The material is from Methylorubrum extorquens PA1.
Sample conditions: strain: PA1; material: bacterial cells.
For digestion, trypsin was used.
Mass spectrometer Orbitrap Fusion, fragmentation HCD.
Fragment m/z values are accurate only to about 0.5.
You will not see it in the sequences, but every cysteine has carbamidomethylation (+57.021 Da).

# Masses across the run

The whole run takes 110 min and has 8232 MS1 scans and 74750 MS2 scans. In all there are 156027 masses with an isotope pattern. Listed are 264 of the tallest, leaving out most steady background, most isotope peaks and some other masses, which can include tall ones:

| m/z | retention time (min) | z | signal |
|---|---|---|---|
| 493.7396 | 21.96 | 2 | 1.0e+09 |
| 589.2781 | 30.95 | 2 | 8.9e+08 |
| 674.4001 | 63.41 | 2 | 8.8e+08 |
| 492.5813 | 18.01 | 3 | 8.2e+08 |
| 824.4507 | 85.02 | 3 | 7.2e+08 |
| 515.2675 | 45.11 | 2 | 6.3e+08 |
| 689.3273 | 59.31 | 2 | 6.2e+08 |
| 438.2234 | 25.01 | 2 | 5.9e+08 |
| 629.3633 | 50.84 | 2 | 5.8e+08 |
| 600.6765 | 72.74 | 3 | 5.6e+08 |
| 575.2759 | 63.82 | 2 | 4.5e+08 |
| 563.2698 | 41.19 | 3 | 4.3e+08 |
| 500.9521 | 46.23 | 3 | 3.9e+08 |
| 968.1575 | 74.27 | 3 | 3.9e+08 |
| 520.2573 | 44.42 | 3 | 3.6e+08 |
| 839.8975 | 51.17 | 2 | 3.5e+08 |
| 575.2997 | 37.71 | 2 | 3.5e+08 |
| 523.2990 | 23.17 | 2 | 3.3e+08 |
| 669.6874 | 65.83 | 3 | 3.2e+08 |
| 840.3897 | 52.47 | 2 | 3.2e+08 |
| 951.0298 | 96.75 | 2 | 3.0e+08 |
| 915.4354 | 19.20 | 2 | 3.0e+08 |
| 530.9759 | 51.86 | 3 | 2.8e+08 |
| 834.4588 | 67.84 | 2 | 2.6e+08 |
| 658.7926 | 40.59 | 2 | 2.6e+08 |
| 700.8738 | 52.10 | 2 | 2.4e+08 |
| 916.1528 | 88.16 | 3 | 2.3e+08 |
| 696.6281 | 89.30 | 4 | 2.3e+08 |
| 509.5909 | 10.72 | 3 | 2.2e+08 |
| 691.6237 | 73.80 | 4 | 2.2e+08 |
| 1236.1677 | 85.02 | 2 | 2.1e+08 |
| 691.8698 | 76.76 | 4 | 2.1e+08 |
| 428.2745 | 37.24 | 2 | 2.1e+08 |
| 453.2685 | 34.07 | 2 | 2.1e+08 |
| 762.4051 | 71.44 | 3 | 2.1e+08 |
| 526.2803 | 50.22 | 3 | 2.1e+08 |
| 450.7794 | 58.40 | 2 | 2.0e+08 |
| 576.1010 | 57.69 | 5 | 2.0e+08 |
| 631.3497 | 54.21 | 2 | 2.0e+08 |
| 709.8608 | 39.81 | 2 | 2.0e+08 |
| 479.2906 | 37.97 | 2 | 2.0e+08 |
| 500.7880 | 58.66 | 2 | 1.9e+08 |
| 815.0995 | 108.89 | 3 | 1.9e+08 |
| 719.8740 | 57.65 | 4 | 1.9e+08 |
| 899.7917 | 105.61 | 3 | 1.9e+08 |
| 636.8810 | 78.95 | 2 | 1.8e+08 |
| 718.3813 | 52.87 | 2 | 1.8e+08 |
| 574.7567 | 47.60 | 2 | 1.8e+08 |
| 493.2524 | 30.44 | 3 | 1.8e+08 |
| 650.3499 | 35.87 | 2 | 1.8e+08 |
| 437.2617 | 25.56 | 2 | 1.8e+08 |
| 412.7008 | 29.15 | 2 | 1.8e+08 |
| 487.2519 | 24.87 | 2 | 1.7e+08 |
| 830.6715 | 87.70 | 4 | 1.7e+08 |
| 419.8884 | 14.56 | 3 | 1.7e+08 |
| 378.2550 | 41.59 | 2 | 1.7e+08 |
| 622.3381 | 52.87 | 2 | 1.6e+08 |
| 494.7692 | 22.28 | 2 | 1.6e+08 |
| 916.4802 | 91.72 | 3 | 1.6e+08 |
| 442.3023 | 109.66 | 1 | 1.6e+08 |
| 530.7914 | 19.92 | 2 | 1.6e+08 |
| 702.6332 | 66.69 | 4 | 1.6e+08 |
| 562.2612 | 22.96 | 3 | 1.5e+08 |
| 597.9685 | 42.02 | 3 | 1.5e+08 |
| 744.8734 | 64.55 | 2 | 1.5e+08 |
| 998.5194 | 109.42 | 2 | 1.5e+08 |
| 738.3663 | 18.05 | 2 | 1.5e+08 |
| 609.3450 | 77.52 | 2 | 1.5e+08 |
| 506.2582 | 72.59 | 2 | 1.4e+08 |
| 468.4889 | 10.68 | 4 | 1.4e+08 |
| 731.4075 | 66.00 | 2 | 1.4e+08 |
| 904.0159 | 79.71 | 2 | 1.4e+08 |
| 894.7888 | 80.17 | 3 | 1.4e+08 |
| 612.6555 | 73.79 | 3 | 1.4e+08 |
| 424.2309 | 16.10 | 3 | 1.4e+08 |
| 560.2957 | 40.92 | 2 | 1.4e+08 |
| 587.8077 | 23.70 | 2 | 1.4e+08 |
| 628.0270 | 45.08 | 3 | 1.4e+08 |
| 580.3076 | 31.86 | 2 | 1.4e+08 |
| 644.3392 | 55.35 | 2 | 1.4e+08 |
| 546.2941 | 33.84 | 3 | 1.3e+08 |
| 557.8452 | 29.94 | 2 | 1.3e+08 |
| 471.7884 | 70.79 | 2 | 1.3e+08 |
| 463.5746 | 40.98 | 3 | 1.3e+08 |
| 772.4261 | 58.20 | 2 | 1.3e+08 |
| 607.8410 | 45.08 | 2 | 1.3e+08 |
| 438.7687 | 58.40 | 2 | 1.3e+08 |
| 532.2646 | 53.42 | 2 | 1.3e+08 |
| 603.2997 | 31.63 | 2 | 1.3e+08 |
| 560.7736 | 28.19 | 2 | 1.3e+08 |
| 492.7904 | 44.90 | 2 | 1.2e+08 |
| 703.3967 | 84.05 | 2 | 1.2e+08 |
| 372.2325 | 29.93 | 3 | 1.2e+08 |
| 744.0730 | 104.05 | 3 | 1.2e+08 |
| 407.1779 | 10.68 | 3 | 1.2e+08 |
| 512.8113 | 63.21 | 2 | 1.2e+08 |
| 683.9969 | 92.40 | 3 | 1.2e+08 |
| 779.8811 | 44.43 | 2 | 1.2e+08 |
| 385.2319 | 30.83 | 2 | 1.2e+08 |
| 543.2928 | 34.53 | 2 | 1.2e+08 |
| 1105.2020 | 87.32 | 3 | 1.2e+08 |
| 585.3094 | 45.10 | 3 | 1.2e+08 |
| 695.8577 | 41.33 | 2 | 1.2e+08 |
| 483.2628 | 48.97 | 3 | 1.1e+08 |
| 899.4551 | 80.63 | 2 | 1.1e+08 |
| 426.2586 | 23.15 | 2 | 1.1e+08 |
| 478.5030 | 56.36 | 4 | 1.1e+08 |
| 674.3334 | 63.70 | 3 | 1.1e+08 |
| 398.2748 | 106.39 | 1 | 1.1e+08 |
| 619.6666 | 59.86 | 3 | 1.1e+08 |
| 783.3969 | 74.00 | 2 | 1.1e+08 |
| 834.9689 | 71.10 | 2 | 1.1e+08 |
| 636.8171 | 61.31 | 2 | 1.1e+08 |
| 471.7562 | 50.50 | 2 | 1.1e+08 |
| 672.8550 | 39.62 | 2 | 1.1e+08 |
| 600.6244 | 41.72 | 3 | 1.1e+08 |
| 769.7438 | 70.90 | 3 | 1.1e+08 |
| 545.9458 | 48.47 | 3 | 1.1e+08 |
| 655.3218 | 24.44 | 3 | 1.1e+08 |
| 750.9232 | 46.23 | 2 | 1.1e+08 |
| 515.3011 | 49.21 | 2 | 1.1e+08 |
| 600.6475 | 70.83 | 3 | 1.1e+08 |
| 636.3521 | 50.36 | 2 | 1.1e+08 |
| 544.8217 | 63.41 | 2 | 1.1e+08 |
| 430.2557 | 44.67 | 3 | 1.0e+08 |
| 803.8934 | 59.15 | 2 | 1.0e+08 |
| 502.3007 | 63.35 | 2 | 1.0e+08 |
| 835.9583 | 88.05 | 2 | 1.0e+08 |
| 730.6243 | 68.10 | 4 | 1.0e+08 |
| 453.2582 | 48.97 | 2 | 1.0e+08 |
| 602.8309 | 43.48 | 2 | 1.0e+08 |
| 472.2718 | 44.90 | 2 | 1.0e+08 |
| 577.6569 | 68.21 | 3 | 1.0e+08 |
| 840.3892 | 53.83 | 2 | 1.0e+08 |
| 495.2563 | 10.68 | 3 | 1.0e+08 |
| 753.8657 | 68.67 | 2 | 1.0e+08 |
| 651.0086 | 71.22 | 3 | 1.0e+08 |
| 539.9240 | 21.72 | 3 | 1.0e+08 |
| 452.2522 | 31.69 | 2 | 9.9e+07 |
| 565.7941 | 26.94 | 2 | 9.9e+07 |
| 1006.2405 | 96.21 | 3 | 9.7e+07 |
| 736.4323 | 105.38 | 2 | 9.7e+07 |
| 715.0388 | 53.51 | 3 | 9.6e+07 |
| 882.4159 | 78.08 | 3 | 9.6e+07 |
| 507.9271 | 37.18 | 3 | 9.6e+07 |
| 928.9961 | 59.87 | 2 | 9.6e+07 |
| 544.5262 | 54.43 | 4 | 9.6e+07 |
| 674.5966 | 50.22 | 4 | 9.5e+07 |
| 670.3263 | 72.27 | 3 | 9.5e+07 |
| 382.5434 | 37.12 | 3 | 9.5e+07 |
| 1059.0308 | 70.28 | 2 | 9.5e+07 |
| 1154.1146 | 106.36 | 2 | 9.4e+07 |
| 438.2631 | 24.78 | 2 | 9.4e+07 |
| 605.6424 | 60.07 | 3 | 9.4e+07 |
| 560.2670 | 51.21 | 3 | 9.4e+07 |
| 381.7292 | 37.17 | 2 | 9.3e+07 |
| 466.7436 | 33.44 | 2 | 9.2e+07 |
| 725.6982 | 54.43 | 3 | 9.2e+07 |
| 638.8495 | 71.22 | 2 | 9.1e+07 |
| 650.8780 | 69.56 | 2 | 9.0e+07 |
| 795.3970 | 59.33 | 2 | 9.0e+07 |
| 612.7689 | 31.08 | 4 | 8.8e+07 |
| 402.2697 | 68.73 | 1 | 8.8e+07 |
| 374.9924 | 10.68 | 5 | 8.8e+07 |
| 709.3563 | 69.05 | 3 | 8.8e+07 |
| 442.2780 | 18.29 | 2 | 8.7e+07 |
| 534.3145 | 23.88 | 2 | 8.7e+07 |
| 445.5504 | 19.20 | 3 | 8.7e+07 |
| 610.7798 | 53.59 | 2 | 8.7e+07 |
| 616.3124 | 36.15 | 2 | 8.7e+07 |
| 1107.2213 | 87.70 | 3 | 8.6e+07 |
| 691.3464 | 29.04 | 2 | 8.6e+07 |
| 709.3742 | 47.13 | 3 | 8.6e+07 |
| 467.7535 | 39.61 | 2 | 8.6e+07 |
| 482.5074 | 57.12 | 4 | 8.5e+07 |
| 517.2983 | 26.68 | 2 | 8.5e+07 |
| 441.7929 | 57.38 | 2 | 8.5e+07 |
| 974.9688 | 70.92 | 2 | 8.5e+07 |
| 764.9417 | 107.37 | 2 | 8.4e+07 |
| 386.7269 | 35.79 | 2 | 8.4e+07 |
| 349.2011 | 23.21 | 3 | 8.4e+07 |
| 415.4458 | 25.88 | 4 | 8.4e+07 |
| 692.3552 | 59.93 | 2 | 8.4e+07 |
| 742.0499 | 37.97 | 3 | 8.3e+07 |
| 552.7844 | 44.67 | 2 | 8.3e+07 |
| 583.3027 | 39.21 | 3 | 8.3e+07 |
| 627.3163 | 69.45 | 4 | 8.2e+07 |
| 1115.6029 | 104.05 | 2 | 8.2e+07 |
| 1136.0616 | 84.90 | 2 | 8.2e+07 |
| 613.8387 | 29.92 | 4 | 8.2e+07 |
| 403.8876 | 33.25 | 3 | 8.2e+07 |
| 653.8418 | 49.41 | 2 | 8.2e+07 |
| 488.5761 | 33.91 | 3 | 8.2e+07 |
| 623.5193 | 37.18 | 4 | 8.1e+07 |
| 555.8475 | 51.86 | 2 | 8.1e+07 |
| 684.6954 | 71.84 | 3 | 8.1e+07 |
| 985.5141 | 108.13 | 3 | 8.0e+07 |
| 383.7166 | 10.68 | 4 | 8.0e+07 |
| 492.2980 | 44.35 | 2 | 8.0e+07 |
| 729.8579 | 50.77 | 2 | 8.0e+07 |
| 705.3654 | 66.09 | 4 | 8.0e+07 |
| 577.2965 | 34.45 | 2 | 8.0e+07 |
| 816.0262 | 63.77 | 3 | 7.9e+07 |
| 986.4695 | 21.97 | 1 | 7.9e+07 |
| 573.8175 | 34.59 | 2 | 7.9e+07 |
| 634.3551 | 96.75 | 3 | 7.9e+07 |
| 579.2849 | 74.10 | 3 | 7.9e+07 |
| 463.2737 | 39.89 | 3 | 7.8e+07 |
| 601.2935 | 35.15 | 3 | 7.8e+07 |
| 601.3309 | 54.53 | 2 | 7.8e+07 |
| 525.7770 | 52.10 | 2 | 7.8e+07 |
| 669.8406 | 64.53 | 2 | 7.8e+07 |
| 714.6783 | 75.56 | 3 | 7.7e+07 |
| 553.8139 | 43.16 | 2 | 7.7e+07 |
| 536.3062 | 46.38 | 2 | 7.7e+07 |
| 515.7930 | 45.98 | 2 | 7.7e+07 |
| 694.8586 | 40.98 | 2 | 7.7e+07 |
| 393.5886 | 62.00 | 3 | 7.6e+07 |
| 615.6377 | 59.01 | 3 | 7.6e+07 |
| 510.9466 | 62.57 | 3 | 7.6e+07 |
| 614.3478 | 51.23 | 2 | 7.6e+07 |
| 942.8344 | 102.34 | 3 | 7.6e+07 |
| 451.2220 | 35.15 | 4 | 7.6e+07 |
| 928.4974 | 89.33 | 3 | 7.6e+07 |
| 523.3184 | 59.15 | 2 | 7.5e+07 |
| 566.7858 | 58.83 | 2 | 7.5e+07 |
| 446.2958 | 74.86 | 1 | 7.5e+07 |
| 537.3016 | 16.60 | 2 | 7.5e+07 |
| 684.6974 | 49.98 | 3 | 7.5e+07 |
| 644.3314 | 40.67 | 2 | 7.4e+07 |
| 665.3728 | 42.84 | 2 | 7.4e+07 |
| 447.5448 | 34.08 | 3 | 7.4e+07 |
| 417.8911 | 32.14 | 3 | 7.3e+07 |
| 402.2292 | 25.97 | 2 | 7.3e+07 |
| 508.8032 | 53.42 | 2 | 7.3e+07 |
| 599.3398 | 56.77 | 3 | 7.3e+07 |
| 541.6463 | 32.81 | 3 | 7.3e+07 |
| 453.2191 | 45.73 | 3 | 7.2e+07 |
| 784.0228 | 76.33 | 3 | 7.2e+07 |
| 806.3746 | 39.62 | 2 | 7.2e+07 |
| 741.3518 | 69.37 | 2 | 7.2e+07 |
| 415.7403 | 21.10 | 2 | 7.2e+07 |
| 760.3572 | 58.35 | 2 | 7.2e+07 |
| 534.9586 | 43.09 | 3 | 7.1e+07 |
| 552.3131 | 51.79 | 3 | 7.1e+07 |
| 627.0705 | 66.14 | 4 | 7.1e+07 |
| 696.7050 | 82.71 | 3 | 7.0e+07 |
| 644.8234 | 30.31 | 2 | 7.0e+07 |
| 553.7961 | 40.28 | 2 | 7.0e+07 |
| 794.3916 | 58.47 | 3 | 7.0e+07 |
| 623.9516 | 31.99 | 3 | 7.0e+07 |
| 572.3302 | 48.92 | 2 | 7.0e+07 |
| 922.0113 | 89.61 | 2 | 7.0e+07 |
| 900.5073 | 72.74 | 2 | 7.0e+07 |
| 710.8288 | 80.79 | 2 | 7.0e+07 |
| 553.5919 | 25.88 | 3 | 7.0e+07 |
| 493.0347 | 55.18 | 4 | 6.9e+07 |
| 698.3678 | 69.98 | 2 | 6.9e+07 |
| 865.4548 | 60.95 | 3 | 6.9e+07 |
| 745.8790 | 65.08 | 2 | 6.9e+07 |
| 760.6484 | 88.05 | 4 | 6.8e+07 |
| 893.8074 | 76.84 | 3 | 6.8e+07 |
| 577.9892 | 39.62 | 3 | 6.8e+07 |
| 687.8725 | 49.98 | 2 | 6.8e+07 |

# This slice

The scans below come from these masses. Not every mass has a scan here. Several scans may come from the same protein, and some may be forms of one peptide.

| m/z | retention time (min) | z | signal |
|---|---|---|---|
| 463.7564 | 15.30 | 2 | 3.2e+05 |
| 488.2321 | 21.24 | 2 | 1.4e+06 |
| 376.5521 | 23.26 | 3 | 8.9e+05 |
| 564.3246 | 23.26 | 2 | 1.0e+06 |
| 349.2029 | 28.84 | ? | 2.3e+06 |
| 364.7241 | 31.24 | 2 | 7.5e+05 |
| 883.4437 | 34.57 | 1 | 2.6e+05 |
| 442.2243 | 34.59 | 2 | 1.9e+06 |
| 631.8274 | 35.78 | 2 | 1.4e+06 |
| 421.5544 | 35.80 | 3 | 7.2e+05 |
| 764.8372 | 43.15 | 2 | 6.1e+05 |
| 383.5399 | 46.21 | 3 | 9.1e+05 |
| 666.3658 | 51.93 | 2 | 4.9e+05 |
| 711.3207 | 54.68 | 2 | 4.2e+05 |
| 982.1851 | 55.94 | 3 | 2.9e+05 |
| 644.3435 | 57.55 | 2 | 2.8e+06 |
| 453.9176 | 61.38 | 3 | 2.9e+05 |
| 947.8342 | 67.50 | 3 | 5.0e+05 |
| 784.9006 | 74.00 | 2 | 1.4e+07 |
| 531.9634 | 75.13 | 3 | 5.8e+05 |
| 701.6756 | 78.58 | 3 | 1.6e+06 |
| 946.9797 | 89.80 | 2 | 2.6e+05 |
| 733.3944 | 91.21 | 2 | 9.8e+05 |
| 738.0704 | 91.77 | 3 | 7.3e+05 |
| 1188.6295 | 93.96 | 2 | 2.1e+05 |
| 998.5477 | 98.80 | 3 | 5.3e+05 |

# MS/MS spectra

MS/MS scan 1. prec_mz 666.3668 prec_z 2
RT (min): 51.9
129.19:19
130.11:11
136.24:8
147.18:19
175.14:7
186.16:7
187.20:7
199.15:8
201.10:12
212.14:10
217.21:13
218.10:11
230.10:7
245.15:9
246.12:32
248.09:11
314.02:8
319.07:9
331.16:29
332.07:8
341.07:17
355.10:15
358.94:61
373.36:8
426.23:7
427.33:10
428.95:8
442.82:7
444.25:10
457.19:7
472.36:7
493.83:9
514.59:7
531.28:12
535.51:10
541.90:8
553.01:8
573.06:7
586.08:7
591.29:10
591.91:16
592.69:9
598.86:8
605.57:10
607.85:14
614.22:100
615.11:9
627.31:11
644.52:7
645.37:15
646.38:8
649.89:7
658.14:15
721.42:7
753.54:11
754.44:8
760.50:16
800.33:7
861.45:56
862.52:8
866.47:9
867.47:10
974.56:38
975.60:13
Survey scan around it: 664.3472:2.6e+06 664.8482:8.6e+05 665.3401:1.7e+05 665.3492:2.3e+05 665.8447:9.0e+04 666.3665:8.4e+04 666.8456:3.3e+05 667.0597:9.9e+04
Hits: no peptide assigned

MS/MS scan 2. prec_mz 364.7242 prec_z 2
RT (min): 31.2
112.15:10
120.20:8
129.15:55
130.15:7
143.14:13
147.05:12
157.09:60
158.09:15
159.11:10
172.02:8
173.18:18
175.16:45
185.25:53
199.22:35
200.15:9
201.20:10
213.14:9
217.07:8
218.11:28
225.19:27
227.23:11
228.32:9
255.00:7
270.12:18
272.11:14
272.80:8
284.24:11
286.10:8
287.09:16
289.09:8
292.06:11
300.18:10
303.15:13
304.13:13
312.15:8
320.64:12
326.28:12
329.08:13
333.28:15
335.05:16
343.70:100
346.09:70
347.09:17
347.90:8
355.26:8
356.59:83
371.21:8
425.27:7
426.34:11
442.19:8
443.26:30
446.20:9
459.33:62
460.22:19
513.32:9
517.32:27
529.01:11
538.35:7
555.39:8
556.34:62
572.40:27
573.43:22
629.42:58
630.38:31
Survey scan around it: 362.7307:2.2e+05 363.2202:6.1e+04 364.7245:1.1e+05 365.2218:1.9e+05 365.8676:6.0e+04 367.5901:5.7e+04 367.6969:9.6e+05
Hits:
1. VGLLGNR, probability 0.95
Annotation: a2 (129.15), b2 (157.09), y1 (175.16), b3 (270.12), y2 (289.09), y3 (346.09), a4 (355.26), prec-NH3^2 (356.59), y4 (459.33), y4 iso1 (460.22), y5-NH3 (555.39), y5 (572.40), y6 (629.42), y6 iso1 (630.38)

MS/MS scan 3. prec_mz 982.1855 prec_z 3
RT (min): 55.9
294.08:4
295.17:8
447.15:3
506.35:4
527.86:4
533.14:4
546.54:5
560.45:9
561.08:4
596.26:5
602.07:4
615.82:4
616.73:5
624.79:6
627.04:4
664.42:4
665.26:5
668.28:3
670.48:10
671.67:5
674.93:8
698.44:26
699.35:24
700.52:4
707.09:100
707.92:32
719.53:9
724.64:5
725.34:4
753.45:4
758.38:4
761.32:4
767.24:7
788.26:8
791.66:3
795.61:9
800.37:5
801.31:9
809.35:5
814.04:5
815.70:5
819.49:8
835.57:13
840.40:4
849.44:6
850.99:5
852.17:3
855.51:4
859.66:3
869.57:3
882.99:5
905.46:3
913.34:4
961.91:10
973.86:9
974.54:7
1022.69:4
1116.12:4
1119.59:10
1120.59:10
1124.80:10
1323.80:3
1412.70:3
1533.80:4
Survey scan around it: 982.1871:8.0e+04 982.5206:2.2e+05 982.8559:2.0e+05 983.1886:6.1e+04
Hits:
1. GRATAAGLPPPTGTVGQPPVPYAGGQVGSGAR, probability 0.90
Annotation: y12^2 (560.45), a8 (670.48), b8 (698.44), y15^2 (707.09), y9 (788.26), b9 (795.61), b18^2 (815.70), y10 (859.66), b21^2 (961.91), y11 (1022.69), y12 (1119.59), y15 (1412.70)

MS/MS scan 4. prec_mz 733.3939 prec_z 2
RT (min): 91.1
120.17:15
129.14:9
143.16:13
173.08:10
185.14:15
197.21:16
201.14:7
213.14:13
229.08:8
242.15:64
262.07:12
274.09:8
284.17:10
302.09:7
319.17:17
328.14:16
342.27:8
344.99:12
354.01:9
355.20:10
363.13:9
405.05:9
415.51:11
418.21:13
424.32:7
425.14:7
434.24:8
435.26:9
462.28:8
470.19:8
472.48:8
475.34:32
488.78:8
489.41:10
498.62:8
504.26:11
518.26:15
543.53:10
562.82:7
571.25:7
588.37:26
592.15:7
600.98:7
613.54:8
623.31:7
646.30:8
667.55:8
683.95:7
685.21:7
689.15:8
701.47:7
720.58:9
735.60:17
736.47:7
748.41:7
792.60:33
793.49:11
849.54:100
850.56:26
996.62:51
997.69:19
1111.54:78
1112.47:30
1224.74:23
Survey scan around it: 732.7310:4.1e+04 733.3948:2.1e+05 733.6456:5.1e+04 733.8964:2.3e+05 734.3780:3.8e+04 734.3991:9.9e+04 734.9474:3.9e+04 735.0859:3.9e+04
Hits:
1. AAVIDFGGFLGVGSR, probability 0.99
Annotation: immonium F (120.17), b2 (143.16), b3 (242.15), y2 (262.07), y3-NH3 (302.09), y3 (319.17), b4 (355.20), y4 (418.21), b5 (470.19), y5 (475.34), y6-NH3 (571.25), y6 (588.37), y7 (735.60), y7 iso1 (736.47), y8 (792.60), y8 iso1 (793.49), y9 (849.54), y9 iso1 (850.56), y10 (996.62), y10 iso1 (997.69), y11 (1111.54), y11 iso1 (1112.47), y12 (1224.74)

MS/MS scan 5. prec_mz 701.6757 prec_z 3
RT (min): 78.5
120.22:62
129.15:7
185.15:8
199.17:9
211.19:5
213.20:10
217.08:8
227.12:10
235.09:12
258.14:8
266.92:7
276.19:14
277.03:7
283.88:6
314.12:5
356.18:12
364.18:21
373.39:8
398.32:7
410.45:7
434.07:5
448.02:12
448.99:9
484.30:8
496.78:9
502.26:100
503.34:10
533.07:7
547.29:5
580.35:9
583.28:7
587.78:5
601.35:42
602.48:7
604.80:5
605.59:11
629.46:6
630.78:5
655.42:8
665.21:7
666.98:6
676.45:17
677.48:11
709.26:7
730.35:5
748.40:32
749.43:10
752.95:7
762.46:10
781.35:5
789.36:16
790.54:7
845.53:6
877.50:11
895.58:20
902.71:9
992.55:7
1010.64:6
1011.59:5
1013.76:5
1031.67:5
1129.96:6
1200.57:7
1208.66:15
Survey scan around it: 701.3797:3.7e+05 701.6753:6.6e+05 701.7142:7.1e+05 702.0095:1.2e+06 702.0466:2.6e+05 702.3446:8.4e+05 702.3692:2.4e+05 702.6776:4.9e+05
Hits:
1. ILHPLGMDDTDFFVPEEK, probability 0.99
Annotation: immonium F (120.22), y1-H2O (129.15), a2 (199.17), b2 (227.12), y2-H2O (258.14), y2 (276.19), b3 (364.18), y4-H2O (484.30), b9^2 (496.78), y4 (502.26), y4 iso1 (503.34), y5-H2O (583.28), y5 (601.35), y5 iso1 (602.48), y6-H2O (730.35), y6 (748.40), y6 iso1 (749.43), b7 (762.46), b8 (877.50), y7 (895.58), b9 (992.55), y8 (1010.64), y8 iso1 (1011.59), b11 (1208.66)

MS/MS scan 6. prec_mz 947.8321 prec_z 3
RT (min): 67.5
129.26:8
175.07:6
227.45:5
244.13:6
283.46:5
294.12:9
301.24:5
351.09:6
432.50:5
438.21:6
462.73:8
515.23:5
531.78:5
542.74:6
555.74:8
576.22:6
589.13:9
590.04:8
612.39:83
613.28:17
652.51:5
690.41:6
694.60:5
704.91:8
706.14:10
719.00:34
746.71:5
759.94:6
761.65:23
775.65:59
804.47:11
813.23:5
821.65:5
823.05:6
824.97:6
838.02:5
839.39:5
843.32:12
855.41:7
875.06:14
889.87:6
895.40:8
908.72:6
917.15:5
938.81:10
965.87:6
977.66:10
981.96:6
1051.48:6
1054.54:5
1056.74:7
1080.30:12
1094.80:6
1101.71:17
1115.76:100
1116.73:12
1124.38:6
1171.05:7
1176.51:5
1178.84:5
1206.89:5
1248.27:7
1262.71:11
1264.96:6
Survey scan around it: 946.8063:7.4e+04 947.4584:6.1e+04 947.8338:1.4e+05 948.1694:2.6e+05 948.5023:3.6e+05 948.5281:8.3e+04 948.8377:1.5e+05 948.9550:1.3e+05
Hits:
1. RLGATRPGDADGLGVIPTPEQGVPPAGSGV, probability 0.90
Annotation: a1 (129.26), y2 (175.07), y3-H2O (244.13), y4-H2O (301.24), b9^2 (462.73), b11^2 (555.74), b15^2 (719.00), b16^2 (775.65), b10-H2O (977.66), b21^2 (1051.48), b22^2 (1080.30)

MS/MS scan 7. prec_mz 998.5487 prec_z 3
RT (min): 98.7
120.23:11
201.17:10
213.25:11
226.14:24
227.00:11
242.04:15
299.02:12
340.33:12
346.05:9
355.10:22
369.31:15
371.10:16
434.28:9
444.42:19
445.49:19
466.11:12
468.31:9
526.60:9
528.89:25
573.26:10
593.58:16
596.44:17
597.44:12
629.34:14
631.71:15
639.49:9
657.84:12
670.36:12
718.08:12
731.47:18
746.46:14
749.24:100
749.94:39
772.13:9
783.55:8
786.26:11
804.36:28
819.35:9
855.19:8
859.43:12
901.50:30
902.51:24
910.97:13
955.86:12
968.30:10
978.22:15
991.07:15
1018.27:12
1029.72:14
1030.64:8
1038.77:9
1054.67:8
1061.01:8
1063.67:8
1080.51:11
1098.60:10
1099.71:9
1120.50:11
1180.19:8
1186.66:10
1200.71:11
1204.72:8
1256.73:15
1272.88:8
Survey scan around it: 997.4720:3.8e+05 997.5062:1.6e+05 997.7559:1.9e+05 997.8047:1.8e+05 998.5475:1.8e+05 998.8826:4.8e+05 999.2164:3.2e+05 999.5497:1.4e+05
Hits:
1. VTSVTGQATNLLAIQPQEIQGLTGEVGLR, probability 0.90
Annotation: b2 (201.17), b4-H2O (369.31), y4 (444.42), y5 (573.26), y7 (731.47), y14^2 (749.24), y9 (901.50), y19^2 (1018.27), y10 (1029.72), y10 iso1 (1030.64), b11-H2O (1054.67), b13 (1256.73)

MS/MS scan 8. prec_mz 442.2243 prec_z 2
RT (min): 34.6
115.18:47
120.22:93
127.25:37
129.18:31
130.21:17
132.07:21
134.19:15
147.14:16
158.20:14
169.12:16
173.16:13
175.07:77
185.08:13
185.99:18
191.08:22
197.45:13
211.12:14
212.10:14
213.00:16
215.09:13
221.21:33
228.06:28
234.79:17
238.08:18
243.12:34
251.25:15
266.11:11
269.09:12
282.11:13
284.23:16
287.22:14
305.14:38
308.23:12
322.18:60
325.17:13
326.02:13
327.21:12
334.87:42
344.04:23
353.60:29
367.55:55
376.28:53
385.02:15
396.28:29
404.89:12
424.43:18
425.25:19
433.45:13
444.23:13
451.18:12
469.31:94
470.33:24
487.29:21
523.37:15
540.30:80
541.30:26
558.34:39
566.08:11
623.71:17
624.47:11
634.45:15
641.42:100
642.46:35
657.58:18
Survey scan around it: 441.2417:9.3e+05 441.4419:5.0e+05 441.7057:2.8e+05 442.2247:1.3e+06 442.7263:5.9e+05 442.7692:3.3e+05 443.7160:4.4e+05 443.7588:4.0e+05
Hits:
1. GGQTAFFR, probability 0.99
Annotation: b2 (115.18), immonium F (120.22), y1 (175.07), a3 (215.09), b3 (243.12), y2 (322.18), b4 (344.04), prec-H2O^2 (433.45), y3 (469.31), y3 iso1 (470.33), y4 (540.30), y4 iso1 (541.30), y5 (641.42), y5 iso1 (642.46)

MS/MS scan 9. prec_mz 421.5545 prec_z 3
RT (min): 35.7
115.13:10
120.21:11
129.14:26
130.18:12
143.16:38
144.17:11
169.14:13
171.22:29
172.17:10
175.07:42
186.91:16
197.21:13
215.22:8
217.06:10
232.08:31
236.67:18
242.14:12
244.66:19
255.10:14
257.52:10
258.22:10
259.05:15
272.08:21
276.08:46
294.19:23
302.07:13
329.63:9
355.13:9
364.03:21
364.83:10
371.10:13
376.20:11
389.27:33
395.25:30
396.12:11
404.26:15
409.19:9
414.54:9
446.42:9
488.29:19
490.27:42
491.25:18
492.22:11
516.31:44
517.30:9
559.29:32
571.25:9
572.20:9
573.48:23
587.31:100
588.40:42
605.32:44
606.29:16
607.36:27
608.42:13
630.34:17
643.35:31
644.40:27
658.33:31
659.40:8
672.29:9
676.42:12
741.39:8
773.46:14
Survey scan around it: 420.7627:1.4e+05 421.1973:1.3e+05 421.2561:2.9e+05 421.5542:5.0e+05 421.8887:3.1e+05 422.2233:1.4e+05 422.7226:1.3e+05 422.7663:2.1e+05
Hits:
1. DRPFAADTITR, probability 0.99
Annotation: immonium F (120.21), y1 (175.07), b2-NH3 (255.10), b2 (272.08), y2 (276.08), b5^2 or y5-H2O^2 (294.19), b6^2 or y6-H2O^2 (329.63), y3 (389.27), y4 (490.27), y4 iso1 (491.25), b4 (516.31), b4 iso1 (517.30), b5 (587.31), b5 iso1 (588.40), y5 (605.32), y5 iso1 (606.29), b6 (658.33), b6 iso1 (659.40), y6 (676.42)

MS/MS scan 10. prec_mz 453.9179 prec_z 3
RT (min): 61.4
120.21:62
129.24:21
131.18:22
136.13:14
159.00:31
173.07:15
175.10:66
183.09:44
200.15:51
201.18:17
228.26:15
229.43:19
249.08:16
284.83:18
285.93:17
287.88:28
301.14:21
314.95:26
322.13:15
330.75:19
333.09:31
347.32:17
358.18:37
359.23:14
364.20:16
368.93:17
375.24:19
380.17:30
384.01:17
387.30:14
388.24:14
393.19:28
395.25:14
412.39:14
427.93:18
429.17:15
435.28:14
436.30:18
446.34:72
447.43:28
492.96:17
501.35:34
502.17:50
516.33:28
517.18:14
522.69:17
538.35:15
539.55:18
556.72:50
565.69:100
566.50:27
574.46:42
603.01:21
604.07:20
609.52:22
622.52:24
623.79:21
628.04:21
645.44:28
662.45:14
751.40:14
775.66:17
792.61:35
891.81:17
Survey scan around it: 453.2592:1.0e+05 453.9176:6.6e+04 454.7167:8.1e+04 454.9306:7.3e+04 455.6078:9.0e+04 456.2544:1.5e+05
Hits:
1. SAAQPLFAQLSAR, probability 0.99
Annotation: immonium F (120.21), a2 (131.18), b2 (159.00), y1 (175.10), y2-H2O or b5^2 (228.26), b6^2 (284.83), y5^2 (287.88), y3 (333.09), b4 or b7^2 (358.18), y4 (446.34), y4 iso1 (447.43), y9^2 (502.17), y10^2 (565.69), y5 (574.46), y6 (645.44), y7 (792.61)

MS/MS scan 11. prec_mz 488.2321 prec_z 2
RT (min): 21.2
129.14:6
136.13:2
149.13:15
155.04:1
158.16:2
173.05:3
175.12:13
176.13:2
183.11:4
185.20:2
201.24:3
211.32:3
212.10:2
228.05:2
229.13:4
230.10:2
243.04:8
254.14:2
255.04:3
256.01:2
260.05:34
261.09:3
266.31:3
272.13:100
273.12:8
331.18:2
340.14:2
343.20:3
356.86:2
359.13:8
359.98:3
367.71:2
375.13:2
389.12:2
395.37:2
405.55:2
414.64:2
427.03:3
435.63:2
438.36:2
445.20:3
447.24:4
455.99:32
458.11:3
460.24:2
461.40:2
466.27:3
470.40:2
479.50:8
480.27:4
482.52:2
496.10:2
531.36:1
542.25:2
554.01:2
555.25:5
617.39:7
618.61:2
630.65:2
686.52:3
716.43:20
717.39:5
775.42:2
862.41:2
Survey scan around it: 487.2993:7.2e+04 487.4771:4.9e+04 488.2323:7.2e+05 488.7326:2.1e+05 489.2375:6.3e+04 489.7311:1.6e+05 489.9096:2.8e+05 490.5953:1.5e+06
Hits:
1. MQVETDPR, probability 0.95
Annotation: y1-NH3 (158.16), y1 (175.12), b2-NH3 (243.04), y2-H2O (254.14), y2-NH3 (255.04), b2 (260.05), y2 (272.13), b3 (359.13), b3 iso1 (359.98), a4 (460.24), y5 (617.39), y6 (716.43), y6 iso1 (717.39)

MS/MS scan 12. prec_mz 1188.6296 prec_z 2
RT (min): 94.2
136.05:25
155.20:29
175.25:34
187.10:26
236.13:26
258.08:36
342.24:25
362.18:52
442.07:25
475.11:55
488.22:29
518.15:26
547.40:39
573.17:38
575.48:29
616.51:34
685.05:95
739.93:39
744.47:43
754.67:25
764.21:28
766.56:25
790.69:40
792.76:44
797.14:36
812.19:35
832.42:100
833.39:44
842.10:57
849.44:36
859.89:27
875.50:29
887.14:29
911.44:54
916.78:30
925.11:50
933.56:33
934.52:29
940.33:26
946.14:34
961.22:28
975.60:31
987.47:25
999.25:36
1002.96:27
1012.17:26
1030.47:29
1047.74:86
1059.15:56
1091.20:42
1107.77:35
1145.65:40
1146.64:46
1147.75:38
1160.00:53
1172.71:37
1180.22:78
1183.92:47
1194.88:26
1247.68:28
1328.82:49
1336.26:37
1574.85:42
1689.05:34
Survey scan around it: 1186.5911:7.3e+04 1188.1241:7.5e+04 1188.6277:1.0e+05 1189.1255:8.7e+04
Hits:
1. LLGGVTFIDAELVNTPGGQFNGR as its M+1 isotope, probability 0.85
Annotation: y1 (175.25), y8 (832.42), y8 iso1 (833.39), y9 (933.56), b10 (987.47), y10-NH3 (1030.47), y10 (1047.74), y11 (1146.64), y11 iso1 (1147.75), b13 (1328.82), y15 (1574.85)

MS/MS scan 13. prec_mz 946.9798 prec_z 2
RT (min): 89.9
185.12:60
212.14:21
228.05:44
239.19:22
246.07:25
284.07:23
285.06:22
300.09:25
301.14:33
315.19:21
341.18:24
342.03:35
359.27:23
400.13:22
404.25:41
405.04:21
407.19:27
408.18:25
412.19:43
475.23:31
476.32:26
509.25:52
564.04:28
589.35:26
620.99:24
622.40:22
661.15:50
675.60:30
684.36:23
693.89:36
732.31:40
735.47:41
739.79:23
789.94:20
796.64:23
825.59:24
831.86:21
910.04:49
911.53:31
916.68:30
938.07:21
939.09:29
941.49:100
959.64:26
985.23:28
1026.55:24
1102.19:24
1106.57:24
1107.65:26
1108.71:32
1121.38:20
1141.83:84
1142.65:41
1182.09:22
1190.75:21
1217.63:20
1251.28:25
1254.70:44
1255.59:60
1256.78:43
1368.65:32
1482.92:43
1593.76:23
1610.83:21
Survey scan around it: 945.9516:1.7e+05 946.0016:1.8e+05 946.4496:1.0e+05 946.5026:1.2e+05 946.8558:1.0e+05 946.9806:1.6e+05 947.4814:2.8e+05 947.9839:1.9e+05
Hits:
1. ALVQNLLDDSYWASAAR, probability 0.99
Annotation: b2 (185.12), y2-H2O (228.05), y2 (246.07), b3 (284.07), y3-NH3 (300.09), y4 (404.25), b4 (412.19), y5 (475.23), b5-NH3 (509.25), b6-NH3 (622.40), y6 (661.15), y12^2 (684.36), b7-NH3 (735.47), y8 (911.53), prec-H2O^2 (938.07), y9 (1026.55), y10 (1141.83), y10 iso1 (1142.65), y11 (1254.70)

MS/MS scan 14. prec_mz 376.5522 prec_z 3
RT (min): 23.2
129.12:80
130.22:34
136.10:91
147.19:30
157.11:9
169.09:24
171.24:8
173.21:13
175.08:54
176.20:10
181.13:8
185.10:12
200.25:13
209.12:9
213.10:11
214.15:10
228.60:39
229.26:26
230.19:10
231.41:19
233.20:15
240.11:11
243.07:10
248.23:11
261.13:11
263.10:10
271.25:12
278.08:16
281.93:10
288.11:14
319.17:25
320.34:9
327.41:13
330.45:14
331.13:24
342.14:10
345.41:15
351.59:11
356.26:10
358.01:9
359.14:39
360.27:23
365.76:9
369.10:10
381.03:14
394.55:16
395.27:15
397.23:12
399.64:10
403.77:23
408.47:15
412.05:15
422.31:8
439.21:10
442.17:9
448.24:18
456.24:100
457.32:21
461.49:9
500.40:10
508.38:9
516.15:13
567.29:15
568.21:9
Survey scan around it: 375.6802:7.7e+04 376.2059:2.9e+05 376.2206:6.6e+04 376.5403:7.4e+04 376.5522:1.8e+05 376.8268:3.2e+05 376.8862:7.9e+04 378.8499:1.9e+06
Hits:
1. AKLETEPALR, probability 0.99
Annotation: y1-H2O or b3^2 (157.11), y1 (175.08), b2 (200.25), y4^2 (228.60), y2 (288.11), y3 (359.14), y7^2 (408.47), b4 (442.17), y4 (456.24), y4 iso1 (457.32)

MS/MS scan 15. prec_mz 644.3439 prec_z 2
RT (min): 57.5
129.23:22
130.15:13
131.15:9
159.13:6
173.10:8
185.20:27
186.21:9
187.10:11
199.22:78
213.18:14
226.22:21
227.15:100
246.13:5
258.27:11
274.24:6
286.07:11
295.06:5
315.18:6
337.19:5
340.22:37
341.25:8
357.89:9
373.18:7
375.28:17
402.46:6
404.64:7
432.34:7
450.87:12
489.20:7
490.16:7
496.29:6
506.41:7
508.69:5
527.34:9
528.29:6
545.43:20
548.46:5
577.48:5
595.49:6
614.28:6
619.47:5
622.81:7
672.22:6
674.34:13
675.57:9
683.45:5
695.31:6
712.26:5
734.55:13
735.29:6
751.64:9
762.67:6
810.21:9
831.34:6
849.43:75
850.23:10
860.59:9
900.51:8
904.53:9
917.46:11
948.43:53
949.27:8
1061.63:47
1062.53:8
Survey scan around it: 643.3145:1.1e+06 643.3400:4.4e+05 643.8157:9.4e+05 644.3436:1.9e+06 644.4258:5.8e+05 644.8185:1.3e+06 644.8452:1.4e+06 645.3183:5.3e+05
Hits:
1. ILLVDDEDTVR, probability 0.99
Annotation: a2 (199.22), b2 (227.15), y2 (274.24), b3 (340.22), y3 (375.28), y4 (490.16), y5 (619.47), y6 (734.55), y7-H2O (831.34), y7 (849.43), y7 iso1 (850.23), y8 (948.43), y8 iso1 (949.27), y9 (1061.63), y9 iso1 (1062.53)

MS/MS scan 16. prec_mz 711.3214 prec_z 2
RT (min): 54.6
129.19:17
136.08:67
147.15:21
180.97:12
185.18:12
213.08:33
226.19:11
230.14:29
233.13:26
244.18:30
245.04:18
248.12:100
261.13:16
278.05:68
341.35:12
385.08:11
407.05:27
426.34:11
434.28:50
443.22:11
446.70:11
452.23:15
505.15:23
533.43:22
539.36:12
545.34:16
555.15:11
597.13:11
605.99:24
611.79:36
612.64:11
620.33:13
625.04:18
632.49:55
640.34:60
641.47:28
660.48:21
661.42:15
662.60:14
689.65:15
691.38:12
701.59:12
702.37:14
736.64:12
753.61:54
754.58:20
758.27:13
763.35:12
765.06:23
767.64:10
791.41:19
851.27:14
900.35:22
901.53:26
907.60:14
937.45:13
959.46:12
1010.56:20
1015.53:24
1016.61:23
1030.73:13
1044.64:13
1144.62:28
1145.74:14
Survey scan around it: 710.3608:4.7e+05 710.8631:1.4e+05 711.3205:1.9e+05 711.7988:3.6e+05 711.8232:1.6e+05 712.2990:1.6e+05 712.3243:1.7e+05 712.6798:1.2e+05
Hits:
1. YNEDFLTSNYR, probability 0.99
Annotation: b2-NH3 (261.13), b2 (278.05), b3 (407.05), y3-H2O (434.28), y3 (452.23), b4-NH3 (505.15), y4 (539.36), y5 (640.34), y5 iso1 (641.47), prec-H2O^2 (702.37), y6 (753.61), y6 iso1 (754.58), y7 (900.35), y8 (1015.53), y9 (1144.62), y9 iso1 (1145.74)

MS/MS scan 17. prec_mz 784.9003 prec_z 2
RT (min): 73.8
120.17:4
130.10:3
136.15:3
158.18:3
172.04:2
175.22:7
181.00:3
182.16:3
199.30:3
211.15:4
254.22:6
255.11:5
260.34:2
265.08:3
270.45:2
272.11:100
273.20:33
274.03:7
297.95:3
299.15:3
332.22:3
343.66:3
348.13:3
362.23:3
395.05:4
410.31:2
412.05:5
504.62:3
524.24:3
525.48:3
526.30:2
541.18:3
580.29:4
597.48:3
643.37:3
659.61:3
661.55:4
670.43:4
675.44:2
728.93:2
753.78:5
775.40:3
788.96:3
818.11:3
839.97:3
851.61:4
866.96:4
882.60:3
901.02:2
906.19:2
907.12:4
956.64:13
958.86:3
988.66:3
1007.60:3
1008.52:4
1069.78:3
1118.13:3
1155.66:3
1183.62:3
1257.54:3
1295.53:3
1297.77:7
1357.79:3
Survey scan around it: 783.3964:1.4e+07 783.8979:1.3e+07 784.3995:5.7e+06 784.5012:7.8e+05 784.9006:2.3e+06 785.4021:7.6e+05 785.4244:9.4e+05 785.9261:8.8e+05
Hits: no confident match

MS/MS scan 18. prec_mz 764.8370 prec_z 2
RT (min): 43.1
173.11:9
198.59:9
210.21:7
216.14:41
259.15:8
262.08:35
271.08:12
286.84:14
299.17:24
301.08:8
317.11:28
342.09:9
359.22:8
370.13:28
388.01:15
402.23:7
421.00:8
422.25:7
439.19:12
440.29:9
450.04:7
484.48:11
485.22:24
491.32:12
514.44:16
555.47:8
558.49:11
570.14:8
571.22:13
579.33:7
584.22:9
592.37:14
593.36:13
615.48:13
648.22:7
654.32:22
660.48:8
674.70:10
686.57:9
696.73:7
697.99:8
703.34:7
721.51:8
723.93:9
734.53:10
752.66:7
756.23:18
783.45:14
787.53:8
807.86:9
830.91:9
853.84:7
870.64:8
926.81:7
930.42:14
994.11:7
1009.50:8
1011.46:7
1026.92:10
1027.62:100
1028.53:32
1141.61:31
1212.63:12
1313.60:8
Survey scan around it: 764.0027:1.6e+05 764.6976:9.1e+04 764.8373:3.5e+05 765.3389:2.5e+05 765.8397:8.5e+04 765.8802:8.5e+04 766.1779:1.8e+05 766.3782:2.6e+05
Hits:
1. TNTANPFEYNDSR, probability 0.99
Annotation: b2 (216.14), y2 (262.08), b3-H2O (299.17), b3 (317.11), y3-H2O (359.22), b4-H2O (370.13), b4 (388.01), b5-NH3 (485.22), y4 (491.32), y8^2 (514.44), y9^2 or a6 (571.22), y5 (654.32), y6 (783.45), y7 (930.42), y8-H2O (1009.50), y8 (1027.62), y8 iso1 (1028.53), y9 (1141.61), y10 (1212.63), y11 (1313.60)

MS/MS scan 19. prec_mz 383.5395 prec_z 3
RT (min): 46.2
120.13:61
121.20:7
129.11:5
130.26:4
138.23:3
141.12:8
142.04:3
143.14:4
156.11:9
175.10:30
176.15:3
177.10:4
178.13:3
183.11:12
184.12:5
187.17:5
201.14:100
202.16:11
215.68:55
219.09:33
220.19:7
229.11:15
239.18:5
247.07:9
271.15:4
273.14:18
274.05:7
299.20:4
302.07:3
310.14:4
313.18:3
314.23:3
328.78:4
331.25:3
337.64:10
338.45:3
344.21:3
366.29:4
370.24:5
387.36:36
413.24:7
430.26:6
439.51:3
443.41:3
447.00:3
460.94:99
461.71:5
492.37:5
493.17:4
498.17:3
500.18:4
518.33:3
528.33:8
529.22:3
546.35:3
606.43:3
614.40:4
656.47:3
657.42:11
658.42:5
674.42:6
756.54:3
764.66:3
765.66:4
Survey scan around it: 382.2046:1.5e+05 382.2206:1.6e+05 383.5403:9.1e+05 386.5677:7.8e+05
Hits:
1. DLFVEDVRR, probability 0.99
Annotation: immonium F (120.13), y1 (175.10), a2 (201.14), y3^2 (215.68), b2 (229.11), y4^2 (273.14), y2 (331.25), y5^2 (337.64), y6^2 (387.36), y3 (430.26), y7^2 (460.94), y5-NH3 (657.42), y5-NH3 iso1 (658.42), y5 (674.42)

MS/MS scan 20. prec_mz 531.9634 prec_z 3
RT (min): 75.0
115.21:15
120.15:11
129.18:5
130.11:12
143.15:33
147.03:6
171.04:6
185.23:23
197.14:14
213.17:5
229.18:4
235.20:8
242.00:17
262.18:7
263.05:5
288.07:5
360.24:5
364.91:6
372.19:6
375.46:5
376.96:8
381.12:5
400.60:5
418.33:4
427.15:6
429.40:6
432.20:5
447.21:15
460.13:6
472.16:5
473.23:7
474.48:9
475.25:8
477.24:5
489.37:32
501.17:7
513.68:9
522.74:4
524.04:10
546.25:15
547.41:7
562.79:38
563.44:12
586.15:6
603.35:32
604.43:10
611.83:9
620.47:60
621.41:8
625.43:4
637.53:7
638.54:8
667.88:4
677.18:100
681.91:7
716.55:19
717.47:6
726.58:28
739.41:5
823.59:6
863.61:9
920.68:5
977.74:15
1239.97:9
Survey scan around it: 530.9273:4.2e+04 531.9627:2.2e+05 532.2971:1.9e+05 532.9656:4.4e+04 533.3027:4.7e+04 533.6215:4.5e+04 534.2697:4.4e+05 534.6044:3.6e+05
Compared with scan 4, the neutral mass is about 128.10 Da heavier. Recurring here: scan 4's b2 and b3. Shifted by that mass: scan 4's y3 to 447.21 (y4 here), y4 to 546.25 (y5 here), y5 to 603.35 (y6 here), y6 to 716.55 (y7 here), y7 to 863.61 (y8 here).
Hits:
1. AAVIDFGGFLGVGSRK, probability 0.99
Annotation: a2 (115.21), immonium F (120.15), y1-H2O (129.18), y1-NH3 (130.11), b2 (143.15), y1 (147.03), b3 (242.00), y4-H2O (429.40), y4 (447.21), y10^2 (489.37), y5 (546.25), y5 iso1 (547.41), y11^2 (562.79), y6 (603.35), y6 iso1 (604.43), y12^2 (620.47), b14-H2O^2 (637.53), y13^2 (677.18), y7 (716.55), y7 iso1 (717.47), y14^2 (726.58), y8 (863.61), y9 (920.68), y10 (977.74)

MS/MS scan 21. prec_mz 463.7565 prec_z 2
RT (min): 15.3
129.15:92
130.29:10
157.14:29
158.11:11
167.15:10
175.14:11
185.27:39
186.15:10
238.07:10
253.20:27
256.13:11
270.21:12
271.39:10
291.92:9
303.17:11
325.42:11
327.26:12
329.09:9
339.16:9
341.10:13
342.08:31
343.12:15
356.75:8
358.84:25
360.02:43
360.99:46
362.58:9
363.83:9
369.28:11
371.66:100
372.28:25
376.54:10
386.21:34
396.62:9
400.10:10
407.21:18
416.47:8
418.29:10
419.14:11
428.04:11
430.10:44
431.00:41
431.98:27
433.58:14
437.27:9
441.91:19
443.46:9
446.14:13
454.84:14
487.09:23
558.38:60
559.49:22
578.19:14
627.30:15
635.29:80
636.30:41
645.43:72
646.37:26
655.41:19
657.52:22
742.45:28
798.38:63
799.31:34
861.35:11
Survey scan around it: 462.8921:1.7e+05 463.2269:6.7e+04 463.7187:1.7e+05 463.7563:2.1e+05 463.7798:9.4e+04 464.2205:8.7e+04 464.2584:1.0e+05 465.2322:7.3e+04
Hits:
1. LAPSATPNR, probability 0.99
Annotation: a2 or y1-H2O (157.14), b2-H2O (167.15), y1 (175.14), b2 (185.27), b4 (369.28), y7^2 (371.66), y3 (386.21), prec-H2O^2 (454.84), y5 (558.38), y5 iso1 (559.49), y6 (645.43), y6 iso1 (646.37), y7 (742.45)

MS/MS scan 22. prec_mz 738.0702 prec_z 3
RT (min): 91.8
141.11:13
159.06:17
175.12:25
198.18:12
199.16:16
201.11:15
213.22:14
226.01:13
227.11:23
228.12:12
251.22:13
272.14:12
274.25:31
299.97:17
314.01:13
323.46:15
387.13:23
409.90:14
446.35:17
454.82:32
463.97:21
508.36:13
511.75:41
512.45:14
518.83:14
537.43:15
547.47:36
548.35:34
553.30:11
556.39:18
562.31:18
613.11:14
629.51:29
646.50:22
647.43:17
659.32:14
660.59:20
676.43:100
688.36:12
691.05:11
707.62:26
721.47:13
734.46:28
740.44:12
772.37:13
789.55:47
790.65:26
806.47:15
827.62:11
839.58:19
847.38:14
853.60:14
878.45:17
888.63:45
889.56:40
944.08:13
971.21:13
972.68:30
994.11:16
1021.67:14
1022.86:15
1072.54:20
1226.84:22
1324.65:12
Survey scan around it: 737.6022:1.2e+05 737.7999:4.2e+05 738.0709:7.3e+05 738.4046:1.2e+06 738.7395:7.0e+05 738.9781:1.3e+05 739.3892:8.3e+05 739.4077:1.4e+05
Hits:
1. LIADQQAVSLADVVLNNSSVR, probability 0.99
Annotation: y1 (175.12), a2 (199.16), b2 (227.11), y2 (274.25), b10-H2O^2 (511.75), y5 (562.31), y6-NH3 (659.32), y6 (676.43), b7 (740.44), y15^2 or y7-NH3 (772.37), y7 (789.55), y7 iso1 (790.65), b8 (839.58), y8 (888.63), b10-H2O (1021.67), b13 (1324.65)

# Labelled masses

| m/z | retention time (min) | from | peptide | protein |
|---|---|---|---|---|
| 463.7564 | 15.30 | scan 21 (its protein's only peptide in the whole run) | LAPSATPNR | Protein tyrosine phosphatase (A0AAX3WD42) (rests on one peptide) |
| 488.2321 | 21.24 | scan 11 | MQVETDPR | Beta-lactamase (B7KSG2) |
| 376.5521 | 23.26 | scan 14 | AKLETEPALR | Beta-lactamase (B7KSG2) |
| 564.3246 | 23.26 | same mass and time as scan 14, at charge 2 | AKLETEPALR | Beta-lactamase (B7KSG2) |
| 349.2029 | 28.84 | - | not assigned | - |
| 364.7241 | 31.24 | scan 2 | VGLLGNR | TonB-dependent receptor (A0A1S1P6B5) |
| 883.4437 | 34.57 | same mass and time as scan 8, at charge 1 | GGQTAFFR | Beta-lactamase (B7KSG2) |
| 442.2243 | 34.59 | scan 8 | GGQTAFFR | Beta-lactamase (B7KSG2) |
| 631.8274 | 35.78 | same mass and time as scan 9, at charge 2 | DRPFAADTITR | Beta-lactamase (B7KSG2) |
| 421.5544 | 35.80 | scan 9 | DRPFAADTITR | Beta-lactamase (B7KSG2) |
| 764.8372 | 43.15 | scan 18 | TNTANPFEYNDSR | TonB-dependent receptor (A0A1S1P6B5) |
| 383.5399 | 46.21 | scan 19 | DLFVEDVRR | Uncharacterized protein (A0A1S1P6H4) |
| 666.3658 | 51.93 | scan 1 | not assigned | - |
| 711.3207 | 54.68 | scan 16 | YNEDFLTSNYR | TonB-dependent receptor (A0A1S1P6B5) |
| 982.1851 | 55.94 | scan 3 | GRATAAGLPPPTGTVGQPPVPYAGGQVGSGAR | TonB-dependent receptor (A0A1S1P6B5) |
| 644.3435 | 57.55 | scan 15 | ILLVDDEDTVR | Response regulator (A0A1S1P7C4) |
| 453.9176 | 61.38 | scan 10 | SAAQPLFAQLSAR | TonB-dependent receptor (A0A1S1P6B5) |
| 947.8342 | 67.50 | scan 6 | RLGATRPGDADGLGVIPTPEQGVPPAGSGV | Uncharacterized protein (A0A1S1P6H4) |
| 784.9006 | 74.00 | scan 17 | not assigned | - |
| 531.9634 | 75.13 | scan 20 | AAVIDFGGFLGVGSRK | PRC-barrel domain protein (A0A2N9AQ00) |
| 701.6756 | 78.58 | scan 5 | ILHPLGMDDTDFFVPEEK | Beta-lactamase (B7KSG2) |
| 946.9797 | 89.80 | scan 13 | ALVQNLLDDSYWASAAR | TonB-dependent receptor (A0A1S1P6B5) |
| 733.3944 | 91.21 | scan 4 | AAVIDFGGFLGVGSR | PRC-barrel domain protein (A0A2N9AQ00) |
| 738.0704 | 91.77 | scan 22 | LIADQQAVSLADVVLNNSSVR | TonB-dependent receptor (A0A1S1P6B5) |
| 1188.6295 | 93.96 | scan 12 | LLGGVTFIDAELVNTPGGQFNGR as its M+1 isotope | TonB-dependent receptor (A0A1S1P6B5) |
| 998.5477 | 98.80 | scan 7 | VTSVTGQATNLLAIQPQEIQGLTGEVGLR | TonB-dependent receptor (A0A1S1P6B5) |

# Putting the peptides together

- Scans 2, 3, 7, 10, 12, 13, 16, 18 and 22: 9 peptides of TonB-dependent receptor (BK022_09520, A0A1S1P6B5, Methylorubrum extorquens). These scans cover residues 145-183, 199-219, 400-412, 439-478, 537-549, 709-731 and 805-821 of its 840 residues.
- Scans 4 and 20: 2 peptides of PRC-barrel domain protein (TK0001_2618, A0A2N9AQ00, Methylorubrum extorquens). These scans cover residues 146-161 of its 265 residues.
- Scans 5, 8, 9, 11 and 14: 5 peptides of Beta-lactamase (Mchl_4865, B7KSG2, Methylorubrum extorquens). These scans cover residues 1-8, 43-50, 60-70, 117-126 and 217-234 of its 405 residues.
- Scans 6 and 19: 2 peptides of Uncharacterized protein (BK022_13715, A0A1S1P6H4, Methylorubrum extorquens). These scans cover residues 34-42 and 66-95 of its 95 residues.